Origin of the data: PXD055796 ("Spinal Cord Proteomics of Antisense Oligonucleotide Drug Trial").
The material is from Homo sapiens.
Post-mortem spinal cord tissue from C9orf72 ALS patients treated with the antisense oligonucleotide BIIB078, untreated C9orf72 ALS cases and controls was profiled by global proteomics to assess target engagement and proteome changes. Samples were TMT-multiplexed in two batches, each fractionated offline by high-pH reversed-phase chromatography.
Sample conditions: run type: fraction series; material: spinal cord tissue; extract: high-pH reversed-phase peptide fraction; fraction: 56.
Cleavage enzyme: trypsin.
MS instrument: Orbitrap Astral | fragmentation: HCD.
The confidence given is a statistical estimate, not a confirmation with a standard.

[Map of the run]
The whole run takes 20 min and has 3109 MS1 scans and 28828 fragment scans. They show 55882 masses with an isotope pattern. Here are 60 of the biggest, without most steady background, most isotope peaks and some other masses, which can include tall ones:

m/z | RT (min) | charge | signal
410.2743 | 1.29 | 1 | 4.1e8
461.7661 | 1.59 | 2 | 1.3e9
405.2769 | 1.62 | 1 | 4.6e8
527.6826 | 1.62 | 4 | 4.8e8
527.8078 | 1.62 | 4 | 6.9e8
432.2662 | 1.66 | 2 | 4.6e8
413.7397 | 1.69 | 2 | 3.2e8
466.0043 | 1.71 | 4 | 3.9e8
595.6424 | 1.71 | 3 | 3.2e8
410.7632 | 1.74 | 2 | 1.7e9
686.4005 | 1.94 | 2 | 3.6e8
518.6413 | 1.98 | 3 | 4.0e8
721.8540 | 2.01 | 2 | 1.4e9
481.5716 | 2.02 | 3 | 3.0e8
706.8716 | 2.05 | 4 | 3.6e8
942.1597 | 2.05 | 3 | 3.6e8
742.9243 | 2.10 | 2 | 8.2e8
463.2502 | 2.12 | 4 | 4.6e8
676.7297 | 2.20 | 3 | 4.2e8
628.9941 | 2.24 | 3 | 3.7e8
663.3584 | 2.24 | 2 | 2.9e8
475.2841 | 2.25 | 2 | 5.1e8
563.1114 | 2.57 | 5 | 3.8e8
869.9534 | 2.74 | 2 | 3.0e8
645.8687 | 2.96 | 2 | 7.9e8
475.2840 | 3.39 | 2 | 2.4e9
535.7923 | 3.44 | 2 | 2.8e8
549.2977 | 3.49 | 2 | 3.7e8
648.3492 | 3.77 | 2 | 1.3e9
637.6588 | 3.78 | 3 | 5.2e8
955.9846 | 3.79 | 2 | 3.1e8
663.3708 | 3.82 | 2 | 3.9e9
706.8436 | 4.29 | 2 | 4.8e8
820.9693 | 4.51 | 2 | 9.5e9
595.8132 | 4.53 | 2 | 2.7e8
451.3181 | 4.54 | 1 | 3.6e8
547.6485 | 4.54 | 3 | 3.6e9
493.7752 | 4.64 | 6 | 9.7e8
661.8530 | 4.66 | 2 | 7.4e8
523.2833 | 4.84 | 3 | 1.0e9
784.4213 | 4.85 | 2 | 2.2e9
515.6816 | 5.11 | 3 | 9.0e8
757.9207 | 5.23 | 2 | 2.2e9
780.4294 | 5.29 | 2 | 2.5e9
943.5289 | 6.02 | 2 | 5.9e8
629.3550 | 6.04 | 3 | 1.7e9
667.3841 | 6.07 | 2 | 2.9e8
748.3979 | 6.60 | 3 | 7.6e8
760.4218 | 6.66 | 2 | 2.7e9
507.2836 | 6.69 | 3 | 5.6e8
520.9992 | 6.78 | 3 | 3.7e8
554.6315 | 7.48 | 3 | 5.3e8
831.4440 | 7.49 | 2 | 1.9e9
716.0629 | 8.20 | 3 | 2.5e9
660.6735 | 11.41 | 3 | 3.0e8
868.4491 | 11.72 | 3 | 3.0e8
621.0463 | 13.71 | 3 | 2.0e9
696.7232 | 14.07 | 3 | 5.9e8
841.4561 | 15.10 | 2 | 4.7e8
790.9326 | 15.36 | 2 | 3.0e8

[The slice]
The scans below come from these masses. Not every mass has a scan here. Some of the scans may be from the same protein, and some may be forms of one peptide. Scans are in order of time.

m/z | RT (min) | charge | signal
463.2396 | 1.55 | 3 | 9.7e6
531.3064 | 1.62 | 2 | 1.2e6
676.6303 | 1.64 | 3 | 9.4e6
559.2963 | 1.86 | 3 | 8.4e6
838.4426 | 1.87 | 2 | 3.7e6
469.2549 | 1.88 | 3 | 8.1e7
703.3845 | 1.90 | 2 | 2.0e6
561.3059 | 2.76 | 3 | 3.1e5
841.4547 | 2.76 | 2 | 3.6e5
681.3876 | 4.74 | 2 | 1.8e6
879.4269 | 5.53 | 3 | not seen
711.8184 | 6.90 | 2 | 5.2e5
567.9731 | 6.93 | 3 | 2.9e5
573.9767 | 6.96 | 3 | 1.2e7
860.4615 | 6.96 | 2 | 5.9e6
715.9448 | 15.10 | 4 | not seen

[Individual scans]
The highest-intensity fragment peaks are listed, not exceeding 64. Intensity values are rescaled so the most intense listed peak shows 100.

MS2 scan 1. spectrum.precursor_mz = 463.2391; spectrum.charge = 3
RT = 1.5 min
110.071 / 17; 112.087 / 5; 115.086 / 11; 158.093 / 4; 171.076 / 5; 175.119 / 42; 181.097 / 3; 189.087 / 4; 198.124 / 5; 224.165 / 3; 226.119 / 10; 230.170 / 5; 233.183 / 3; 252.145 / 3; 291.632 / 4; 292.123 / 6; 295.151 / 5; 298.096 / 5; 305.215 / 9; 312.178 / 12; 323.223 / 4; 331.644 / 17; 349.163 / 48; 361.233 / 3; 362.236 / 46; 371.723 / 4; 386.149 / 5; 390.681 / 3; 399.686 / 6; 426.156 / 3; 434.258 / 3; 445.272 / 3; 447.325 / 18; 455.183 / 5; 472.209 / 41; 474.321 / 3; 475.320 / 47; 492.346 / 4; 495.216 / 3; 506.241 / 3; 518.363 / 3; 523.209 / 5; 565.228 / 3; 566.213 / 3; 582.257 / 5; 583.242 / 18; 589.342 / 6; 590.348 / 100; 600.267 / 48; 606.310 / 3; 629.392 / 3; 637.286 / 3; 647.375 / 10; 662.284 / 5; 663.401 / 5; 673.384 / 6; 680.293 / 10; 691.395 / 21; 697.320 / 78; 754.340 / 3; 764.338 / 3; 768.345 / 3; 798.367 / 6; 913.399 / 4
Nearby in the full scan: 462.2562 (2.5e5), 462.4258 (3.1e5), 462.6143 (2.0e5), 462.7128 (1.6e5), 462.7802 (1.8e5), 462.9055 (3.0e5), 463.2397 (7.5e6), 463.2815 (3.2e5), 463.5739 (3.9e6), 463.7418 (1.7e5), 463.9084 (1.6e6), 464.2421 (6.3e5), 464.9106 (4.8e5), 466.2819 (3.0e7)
Proposed sequence: [TMTpro]-GIDTPQC[Carbamidomethyl]HR
Probability correct: 99%
Marked peaks:
b3	590.348
y5	697.320
y4	600.267
y5(2+)	349.163
b2	475.320
b1	362.236
y1	175.119
y3	472.209
b4	691.395
a2	447.325
y4-NH3	583.242
imm H	110.071
y2	312.178
y5-NH3	680.293
internal PQ	226.119
cleaved tag	305.215
y6	798.367
b4-H2O	673.384
y6(2+)	399.686
y4-NH3(2+)	292.123
internal PQC[Carbamidomethyl]H	523.209
y2-NH3	295.151
y3-NH3	455.183
imm R-NH3	112.087
internal C[Carbamidomethyl]H	298.096
a4	663.401
y4-H2O	582.257
internal PQ-CO	198.124
internal PQC[Carbamidomethyl]	386.149
y7	913.399
y1-NH3	158.093
y6-H2O(2+)	390.681
internal QC[Carbamidomethyl]H	426.156

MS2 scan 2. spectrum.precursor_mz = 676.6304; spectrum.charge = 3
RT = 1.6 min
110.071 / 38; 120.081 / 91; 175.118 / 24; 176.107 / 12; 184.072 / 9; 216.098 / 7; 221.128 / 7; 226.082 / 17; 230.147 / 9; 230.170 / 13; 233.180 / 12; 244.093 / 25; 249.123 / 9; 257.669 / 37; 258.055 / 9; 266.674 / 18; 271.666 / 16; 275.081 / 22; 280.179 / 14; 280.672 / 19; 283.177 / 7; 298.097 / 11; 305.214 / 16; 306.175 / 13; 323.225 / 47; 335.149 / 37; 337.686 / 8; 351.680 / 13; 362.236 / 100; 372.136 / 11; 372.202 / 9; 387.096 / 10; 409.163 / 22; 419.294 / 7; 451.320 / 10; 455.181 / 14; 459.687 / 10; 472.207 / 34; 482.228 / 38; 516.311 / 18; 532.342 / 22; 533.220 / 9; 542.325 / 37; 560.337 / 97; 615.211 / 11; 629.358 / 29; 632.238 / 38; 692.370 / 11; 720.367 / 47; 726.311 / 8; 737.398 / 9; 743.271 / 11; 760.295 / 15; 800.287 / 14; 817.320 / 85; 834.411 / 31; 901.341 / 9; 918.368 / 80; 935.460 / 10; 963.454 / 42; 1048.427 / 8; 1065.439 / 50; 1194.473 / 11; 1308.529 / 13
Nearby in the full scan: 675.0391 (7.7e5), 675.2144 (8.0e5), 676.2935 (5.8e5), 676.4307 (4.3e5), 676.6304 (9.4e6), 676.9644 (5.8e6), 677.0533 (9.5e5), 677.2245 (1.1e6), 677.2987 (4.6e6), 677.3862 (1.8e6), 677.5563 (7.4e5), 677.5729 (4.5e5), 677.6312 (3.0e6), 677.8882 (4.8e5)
Proposed sequence: [TMTpro]-GPTC[Carbamidomethyl]NEFTGQC[Carbamidomethyl]HC[Carbamidomethyl]R
Probability correct: 99%
Marked peaks:
b1	362.236
b3	560.337
imm F	120.081
y6	817.320
y7	918.368
y8	1065.439
b4	720.367
b6	963.454
y4	632.238
imm H	110.071
y2	335.149
b3-H2O	542.325
y3	472.207
b5	834.411
internal NE	244.093
y1	175.118
y6(2+)	409.163
internal C[Carbamidomethyl]N	275.081
a3	532.342
internal NE-H2O	226.082
cleaved tag	305.214
y5	760.295
y3-NH3	455.181
y6-NH3	800.287
y10	1308.529
y5-NH3	743.271
a4	692.370
y9	1194.473
internal C[Carbamidomethyl]H	298.097
y4-NH3	615.211
y5-NH3(2+)	372.136
a6	935.460
y7(2+)	459.687
y7-NH3	901.341
y8(2+)	533.220
internal FT	249.123
internal FT-CO	221.128
internal NE-CO	216.098

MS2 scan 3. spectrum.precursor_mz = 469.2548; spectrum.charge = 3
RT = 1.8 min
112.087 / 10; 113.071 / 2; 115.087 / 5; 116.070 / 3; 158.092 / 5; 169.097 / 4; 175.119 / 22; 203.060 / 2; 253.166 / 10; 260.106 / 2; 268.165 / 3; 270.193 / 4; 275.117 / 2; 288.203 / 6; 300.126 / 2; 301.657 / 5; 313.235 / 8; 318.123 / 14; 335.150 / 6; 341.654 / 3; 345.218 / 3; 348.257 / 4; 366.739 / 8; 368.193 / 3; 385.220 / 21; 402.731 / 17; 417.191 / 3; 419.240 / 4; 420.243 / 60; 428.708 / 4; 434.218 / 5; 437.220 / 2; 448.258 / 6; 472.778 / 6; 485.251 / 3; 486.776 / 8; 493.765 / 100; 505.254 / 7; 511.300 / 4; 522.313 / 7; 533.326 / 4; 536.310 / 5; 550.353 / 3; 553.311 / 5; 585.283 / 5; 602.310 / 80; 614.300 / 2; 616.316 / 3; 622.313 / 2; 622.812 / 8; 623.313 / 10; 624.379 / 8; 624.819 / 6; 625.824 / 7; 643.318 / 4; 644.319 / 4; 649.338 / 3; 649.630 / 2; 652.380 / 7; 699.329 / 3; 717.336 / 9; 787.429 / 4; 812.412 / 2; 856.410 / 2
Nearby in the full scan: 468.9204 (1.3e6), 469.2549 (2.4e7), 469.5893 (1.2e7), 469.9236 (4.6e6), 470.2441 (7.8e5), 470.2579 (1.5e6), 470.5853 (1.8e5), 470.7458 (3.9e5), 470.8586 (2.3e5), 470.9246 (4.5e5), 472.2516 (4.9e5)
Proposed sequence: [TMTpro]-DLRDPAVC[Carbamidomethyl]R
Probability correct: 99%
Marked peaks:
y8(2+)	493.765
y5	602.310
b1	420.243
y1	175.119
internal LRD	385.220
b4(2+)	402.731
y2-NH3	318.123
imm R-NH3	112.087
y6	717.336
b6(2+)	486.776
y4	505.254
y2	335.150
y1-NH3	158.092
y5-NH3	585.283
y5(2+)	301.657
y3	434.218
b7(2+)	536.310
internal PA	169.097
b4-NH3	787.429
b2	533.326
internal LR	270.193
y7-NH3(2+)	428.708
b3(2+)	345.218
y3-NH3	417.191
internal PAV	268.165
y6-H2O	699.329
y8-NH3(2+)	485.251
y7-NH3	856.410
internal VC[Carbamidomethyl]	260.106
y7(2+)	437.220

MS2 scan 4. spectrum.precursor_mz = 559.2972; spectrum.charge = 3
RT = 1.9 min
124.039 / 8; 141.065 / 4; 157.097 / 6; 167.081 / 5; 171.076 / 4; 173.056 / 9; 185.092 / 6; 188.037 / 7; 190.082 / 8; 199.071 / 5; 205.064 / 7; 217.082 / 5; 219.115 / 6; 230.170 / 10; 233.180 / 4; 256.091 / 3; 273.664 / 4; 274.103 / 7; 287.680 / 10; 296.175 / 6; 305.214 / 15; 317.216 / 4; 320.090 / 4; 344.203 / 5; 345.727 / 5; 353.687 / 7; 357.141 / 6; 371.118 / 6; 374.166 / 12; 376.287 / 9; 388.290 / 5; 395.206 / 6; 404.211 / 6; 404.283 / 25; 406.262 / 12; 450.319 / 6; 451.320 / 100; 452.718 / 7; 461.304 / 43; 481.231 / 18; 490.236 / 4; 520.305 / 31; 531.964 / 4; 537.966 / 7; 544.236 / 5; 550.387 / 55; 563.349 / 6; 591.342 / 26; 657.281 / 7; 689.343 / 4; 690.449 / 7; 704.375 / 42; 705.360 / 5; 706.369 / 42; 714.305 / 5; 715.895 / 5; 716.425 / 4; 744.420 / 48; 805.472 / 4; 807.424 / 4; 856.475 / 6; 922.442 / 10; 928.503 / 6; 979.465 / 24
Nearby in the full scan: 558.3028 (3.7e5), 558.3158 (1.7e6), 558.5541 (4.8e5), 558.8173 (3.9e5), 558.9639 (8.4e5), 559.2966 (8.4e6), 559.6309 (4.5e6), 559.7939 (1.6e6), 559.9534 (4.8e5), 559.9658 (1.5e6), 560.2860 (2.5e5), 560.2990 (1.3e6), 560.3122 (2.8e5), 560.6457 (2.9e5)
Proposed sequence: [TMTpro]-TNADTDGM[Oxidation]VK[TMTpro]
Probability correct: 99%
Marked peaks:
y1	451.320
y2	550.387
b4	706.369
b2	520.305
b3	591.342
b7	979.465
cleaved tag	305.214
b1	406.262
b6	922.442
y4-CH4SO	690.449
p-CH4SO(3+)	537.966
internal TDG	274.103
a3	563.349
b4-NH3	689.343
b5	807.424
internal DGM[Oxidation]	320.090
y5-CH4SO	805.472
internal TDG-H2O	256.091

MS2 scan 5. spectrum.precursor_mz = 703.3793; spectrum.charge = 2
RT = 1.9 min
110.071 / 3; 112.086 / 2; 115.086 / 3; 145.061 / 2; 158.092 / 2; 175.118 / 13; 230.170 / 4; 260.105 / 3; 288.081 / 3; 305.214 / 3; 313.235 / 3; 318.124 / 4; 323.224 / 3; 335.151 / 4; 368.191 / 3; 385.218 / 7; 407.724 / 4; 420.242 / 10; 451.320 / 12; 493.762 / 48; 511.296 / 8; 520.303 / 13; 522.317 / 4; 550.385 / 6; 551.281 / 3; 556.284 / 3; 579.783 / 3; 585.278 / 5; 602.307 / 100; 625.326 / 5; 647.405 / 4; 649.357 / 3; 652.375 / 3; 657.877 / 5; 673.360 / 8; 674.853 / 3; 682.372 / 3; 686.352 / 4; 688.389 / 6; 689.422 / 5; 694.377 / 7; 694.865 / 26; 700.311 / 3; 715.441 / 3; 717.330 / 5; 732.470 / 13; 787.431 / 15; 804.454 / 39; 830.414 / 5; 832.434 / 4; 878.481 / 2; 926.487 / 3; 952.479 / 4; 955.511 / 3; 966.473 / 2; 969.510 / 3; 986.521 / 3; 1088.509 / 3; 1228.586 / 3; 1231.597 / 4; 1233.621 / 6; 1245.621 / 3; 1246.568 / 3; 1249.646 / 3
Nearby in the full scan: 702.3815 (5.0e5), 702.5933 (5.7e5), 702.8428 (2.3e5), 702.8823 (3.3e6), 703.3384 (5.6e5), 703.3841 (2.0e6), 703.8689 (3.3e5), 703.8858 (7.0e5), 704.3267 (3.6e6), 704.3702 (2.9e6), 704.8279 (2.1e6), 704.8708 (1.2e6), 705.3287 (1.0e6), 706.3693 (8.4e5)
The same neutral mass as scan 3, at another charge and at about the same time. Shared peaks include scan 3's b1, y1, y2, y5, y6 and y8(2+).
Proposed sequence: [TMTpro]-DLRDPAVC[Carbamidomethyl]R
Probability correct: 99%
Marked peaks:
y5	602.307
y8(2+)	493.762
b4	804.454
p-NH3(2+)	694.865
b4-NH3	787.431
y1	175.118
b1	420.242
p-H2O(2+)	694.377
internal LRD	385.218
b3	689.422
y5-NH3	585.278
y6	717.330
y2	335.151
y2-NH3	318.124
y6-NH3	700.311
y8	986.521
internal VC[Carbamidomethyl]	260.105
b6-NH3	955.511
cleaved tag	305.214
y1-NH3	158.092
imm R-NH3	112.086

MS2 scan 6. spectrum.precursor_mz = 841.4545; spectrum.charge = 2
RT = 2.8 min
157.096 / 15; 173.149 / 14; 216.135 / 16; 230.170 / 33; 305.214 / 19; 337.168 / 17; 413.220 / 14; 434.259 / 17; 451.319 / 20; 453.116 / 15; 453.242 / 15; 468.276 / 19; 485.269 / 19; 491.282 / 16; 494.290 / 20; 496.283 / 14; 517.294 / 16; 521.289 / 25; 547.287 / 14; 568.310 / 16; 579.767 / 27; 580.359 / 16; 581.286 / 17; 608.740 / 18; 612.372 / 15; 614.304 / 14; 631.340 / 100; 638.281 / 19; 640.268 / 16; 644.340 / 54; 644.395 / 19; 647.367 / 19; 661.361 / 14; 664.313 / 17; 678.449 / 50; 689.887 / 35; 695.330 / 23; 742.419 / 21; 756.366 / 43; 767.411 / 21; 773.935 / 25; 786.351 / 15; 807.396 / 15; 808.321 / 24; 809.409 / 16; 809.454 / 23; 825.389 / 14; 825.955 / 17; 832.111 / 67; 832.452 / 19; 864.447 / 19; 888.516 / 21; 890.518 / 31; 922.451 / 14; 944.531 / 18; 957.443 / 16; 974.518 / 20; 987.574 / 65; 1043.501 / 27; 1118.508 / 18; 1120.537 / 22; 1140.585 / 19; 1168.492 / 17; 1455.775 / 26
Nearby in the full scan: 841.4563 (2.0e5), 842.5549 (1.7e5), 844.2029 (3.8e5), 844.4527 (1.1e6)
Proposed sequence: [TMTpro]-EM[Oxidation]NPPDNIK[TMTpro]
Probability correct: 99%
Marked peaks:
y6	987.574
y3	678.449
y5	890.518
p-CH4SO(2+)	809.454
b3	695.330
y1	451.319
y6(2+)	494.290
p-H2O(2+)	832.452
cleaved tag	305.214
b7	1118.508
b2	581.286
b1	434.259
b2-CH4SO	517.294

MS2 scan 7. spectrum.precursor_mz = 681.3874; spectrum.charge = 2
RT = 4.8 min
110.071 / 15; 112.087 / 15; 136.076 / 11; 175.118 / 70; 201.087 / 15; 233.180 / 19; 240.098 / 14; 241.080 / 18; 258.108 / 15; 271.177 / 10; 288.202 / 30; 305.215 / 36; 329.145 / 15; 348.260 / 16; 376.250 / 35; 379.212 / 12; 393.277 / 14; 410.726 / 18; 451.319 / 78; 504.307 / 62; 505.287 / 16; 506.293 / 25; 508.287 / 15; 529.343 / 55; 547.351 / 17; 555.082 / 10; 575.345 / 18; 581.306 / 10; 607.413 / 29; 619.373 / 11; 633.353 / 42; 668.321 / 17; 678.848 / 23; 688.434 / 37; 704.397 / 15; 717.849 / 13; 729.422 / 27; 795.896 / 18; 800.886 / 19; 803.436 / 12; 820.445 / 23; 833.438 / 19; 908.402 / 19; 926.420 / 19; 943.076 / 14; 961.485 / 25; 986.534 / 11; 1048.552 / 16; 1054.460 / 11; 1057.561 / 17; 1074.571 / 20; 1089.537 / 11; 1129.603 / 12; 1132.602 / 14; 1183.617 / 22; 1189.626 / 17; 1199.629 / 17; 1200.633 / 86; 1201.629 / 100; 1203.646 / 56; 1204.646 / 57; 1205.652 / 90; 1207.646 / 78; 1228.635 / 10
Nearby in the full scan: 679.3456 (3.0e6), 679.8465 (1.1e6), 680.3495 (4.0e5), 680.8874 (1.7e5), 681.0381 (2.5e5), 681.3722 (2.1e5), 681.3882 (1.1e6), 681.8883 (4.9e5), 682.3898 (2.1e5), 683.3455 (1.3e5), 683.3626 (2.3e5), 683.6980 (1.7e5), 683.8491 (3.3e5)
Proposed sequence: [TMTpro]-AQEAEQLLR
Probability correct: 99%
Marked peaks:
y1	175.118
b2	504.307
y4	529.343
b3	633.353
cleaved tag	305.215
b1	376.250
y2	288.202
y6	729.422
b6	961.485
b7	1074.571
b5	833.438
a1	348.260
imm R-NH3	112.087
internal QEA	329.145
y8	986.534
y2-NH3	271.177

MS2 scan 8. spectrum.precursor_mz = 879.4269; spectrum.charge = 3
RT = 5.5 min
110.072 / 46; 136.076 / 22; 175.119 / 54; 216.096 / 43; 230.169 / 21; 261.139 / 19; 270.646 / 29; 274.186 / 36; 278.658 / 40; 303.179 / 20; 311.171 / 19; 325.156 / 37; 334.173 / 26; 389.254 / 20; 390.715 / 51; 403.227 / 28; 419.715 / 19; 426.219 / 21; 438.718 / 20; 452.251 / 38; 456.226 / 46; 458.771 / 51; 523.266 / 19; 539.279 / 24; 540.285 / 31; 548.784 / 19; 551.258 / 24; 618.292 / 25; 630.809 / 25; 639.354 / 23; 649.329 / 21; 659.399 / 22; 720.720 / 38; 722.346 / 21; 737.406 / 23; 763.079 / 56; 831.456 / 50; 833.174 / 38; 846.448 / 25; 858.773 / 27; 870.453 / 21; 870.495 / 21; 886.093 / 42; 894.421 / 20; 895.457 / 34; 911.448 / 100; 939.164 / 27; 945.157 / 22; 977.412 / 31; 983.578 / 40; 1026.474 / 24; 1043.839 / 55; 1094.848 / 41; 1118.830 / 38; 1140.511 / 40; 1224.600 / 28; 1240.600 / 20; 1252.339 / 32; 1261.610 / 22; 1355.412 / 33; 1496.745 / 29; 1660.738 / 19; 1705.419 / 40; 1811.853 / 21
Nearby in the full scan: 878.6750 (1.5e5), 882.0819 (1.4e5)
Proposed sequence: [TMTpro]-M[Oxidation]SQIDISSGSGLNDGQWHEVR
Probability correct: 99%
Marked peaks:
y7	911.448
y1	175.119
imm H	110.072
y7(2+)	456.226
y9	1140.511
b1	452.251
y2	274.186
b5	895.457
y4	540.285
y4(2+)	270.646
b12	1496.745
y3	403.227
y10-H2O(2+)	618.292
y8	1026.474
b2	539.279
a3	639.354
b3-H2O	649.329
y7-NH3	894.421
y4-NH3	523.266

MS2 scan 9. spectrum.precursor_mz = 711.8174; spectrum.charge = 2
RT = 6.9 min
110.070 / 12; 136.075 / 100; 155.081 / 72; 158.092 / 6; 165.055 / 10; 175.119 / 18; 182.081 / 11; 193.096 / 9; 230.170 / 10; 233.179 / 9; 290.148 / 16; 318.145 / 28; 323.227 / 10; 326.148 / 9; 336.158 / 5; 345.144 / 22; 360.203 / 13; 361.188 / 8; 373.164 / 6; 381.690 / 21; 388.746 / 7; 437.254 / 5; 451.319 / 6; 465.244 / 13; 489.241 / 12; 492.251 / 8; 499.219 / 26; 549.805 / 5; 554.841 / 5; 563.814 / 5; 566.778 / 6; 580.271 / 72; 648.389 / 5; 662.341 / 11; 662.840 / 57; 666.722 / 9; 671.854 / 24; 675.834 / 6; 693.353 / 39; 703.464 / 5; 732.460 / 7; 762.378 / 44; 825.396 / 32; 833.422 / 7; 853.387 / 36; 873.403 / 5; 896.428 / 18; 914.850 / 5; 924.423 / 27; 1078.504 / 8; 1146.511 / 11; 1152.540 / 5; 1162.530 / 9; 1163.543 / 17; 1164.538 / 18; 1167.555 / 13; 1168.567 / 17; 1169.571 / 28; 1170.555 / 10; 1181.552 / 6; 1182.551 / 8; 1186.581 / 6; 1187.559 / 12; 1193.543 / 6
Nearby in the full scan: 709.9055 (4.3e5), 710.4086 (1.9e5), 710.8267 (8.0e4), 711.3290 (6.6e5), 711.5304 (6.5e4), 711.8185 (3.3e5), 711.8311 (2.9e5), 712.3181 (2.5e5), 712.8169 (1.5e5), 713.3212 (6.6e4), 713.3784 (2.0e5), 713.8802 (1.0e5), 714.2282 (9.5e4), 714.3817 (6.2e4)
Proposed sequence: [TMTpro]-C[Carbamidomethyl]DLC[Carbamidomethyl]APGYY
Probability correct: 99%
Marked peaks:
imm Y	136.075
b2	580.271
b3	693.353
b4	853.387
a4	825.396
internal PGY	318.145
b5	924.423
y4	499.219
y2	345.144
a5	896.428
b1	465.244
y1	182.081
b7	1078.504
a1	437.254

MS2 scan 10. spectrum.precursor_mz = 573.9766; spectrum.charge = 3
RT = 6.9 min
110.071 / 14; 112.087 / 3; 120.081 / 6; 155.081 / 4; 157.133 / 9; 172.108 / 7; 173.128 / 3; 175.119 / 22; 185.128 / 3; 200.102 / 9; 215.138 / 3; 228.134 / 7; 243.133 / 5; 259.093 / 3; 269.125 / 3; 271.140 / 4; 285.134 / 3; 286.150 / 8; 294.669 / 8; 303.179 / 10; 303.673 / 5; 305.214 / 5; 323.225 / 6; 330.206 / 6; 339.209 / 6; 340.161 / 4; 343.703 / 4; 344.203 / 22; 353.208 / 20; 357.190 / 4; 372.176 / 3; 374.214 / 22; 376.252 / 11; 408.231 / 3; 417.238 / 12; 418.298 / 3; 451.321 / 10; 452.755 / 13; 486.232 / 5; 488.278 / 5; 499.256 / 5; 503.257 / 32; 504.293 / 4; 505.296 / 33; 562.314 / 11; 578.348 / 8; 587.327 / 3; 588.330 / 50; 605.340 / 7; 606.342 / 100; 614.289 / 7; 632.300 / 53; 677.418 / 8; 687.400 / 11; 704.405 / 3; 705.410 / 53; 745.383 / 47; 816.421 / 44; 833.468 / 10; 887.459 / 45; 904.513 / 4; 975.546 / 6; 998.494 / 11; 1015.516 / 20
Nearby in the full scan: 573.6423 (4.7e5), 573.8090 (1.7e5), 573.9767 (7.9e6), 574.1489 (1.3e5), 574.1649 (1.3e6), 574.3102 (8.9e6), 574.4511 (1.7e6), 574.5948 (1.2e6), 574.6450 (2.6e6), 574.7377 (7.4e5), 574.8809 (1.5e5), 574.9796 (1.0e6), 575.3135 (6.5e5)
Proposed sequence: [TMTpro]-AETVQAALEEAQR
Probability correct: 99%
Marked peaks:
b3	606.342
b4	705.410
y5	632.300
b3-H2O	588.330
y6	745.383
y8	887.459
y7	816.421
b2	505.296
y4	503.257
y1	175.119
y3	374.214
y9	1015.516
b1	376.252
y9-NH3	998.494
b4-H2O	687.400
y2	303.179
b5	833.468
internal QA	200.102
internal AL-CO	157.133
a3	578.348
a4	677.418
y2-NH3	286.150
internal VQ	228.134
y5-H2O	614.289
internal QA-CO	172.108
b7	975.546
y9-H2O(2+)	499.256
internal LE	243.133
cleaved tag	305.214
y4-NH3	486.232
y3-NH3	357.190
b6	904.513
internal QAA	271.140
imm R-NH3	112.087
internal EE	259.093
internal LE-CO	215.138
internal LEE	372.176
internal AL	185.128

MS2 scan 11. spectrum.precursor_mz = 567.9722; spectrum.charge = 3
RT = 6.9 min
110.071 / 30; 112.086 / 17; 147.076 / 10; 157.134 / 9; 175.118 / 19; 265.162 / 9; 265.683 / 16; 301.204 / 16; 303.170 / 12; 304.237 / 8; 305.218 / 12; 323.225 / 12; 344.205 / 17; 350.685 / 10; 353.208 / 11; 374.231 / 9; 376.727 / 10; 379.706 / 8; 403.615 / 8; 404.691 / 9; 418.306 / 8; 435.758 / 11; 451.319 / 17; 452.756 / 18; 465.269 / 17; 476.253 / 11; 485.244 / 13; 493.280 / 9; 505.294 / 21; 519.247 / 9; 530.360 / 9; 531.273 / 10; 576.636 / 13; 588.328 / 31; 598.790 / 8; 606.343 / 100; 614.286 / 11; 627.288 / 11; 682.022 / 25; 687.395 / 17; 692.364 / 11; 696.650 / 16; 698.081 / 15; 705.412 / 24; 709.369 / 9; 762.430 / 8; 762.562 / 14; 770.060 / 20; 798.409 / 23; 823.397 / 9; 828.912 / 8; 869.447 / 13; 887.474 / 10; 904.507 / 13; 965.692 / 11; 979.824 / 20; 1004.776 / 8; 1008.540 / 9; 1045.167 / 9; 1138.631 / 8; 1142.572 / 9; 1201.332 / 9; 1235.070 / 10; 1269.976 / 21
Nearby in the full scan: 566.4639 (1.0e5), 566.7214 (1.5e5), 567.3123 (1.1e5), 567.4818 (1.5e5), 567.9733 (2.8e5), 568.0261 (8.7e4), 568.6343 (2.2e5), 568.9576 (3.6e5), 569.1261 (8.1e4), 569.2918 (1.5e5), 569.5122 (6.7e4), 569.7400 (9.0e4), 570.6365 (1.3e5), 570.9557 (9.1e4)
Compared with scan 10, this peptide measures about 18.01 Da lighter. The peaks in common include scan 10's b2, b3, b4, b6 and y1. Shifted by that mass: that scan's y4 to 485.244, y5 to 614.286, y7 to 798.409, y8 to 869.447.
Proposed sequence: [TMTpro]-AETVQAALEE[Dehydrated]AQR
Probability correct: 80%
Other possibilities: [TMTpro]-AETVQAALE[Dehydrated]EAQR, probability 5%
Too few site-determining ions to place the modification firmly.
Marked peaks for the first candidate:
b3	606.343
b3-H2O	588.328
b4	705.412
y7	798.409
b2	505.294
y1	175.118
imm R-NH3	112.086
b4-H2O	687.395
b6	904.507
y8	869.447
y4	485.244
y5	614.286
b6-NH3	887.474
y6-H2O	709.369

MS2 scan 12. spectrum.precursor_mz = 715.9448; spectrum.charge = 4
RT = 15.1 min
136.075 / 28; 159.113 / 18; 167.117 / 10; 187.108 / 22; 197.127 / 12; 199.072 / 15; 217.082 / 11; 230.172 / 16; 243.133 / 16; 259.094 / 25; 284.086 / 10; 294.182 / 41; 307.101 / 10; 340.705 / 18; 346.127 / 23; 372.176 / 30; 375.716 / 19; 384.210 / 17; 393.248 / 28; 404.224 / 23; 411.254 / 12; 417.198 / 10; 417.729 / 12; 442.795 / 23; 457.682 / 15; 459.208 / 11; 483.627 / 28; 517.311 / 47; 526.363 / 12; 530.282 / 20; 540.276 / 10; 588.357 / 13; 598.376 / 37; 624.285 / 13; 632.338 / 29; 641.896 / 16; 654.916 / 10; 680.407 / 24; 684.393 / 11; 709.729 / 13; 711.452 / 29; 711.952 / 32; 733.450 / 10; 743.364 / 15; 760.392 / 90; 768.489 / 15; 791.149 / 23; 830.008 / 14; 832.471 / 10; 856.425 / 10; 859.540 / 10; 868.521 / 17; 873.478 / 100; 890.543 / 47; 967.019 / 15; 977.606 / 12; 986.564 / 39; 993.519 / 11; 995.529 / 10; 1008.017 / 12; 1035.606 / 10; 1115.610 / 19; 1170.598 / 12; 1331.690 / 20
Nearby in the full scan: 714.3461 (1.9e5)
Proposed sequence: [TMTpro]-K[TMTpro]FPVDLRLPPVVPLPPPTLR selected as M+1
Probability correct: 35%
Marked peaks:
y8	890.543
y6	680.407
b2(2+)	442.795
y6(2+)	340.705
y12(2+)	641.896
b6(2+)	654.916

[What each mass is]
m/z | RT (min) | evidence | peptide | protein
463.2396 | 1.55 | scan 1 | [TMTpro]-GIDTPQC[Carbamidomethyl]HR | LAMB2
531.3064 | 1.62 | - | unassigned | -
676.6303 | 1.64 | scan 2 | [TMTpro]-GPTC[Carbamidomethyl]NEFTGQC[Carbamidomethyl]HC[Carbamidomethyl]R | LAMB2
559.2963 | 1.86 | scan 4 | [TMTpro]-TNADTDGM[Oxidation]VK[TMTpro] | DLD
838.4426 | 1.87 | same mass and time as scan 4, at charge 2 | [TMTpro]-TNADTDGM[Oxidation]VK[TMTpro] | DLD
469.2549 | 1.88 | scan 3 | [TMTpro]-DLRDPAVC[Carbamidomethyl]R | LAMB2
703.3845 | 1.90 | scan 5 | [TMTpro]-DLRDPAVC[Carbamidomethyl]R | LAMB2
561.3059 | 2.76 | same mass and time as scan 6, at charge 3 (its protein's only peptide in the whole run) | [TMTpro]-EM[Oxidation]NPPDNIK[TMTpro] | IL18 (rests on one peptide)
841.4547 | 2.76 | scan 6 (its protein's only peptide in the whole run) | [TMTpro]-EM[Oxidation]NPPDNIK[TMTpro] | IL18 (rests on one peptide)
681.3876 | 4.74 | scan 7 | [TMTpro]-AQEAEQLLR | LAMB2
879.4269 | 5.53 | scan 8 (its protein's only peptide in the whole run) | [TMTpro]-M[Oxidation]SQIDISSGSGLNDGQWHEVR | CNTNAP2 (rests on one peptide)
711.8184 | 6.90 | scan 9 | [TMTpro]-C[Carbamidomethyl]DLC[Carbamidomethyl]APGYY | LAMB2
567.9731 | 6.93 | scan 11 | [TMTpro]-AETVQAALEE[Dehydrated]AQR (site uncertain) | LAMB2
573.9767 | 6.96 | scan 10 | [TMTpro]-AETVQAALEEAQR | LAMB2
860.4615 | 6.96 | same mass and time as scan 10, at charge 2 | [TMTpro]-AETVQAALEEAQR | LAMB2
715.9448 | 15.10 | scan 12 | [TMTpro]-K[TMTpro]FPVDLRLPPVVPLPPPTLR selected as M+1 (only a guess) | MYO18A, if the peptide is right

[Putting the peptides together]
- Scans 1, 2, 3, 5, 7, 9, 10 and 11: 6 peptides of Laminin subunit beta-2 (LAMB2, P55268). These scans cover residues 400-408, 813-821, 1104-1117, 1149-1157, 1604-1616 and 1695-1703 of its 1798 residues.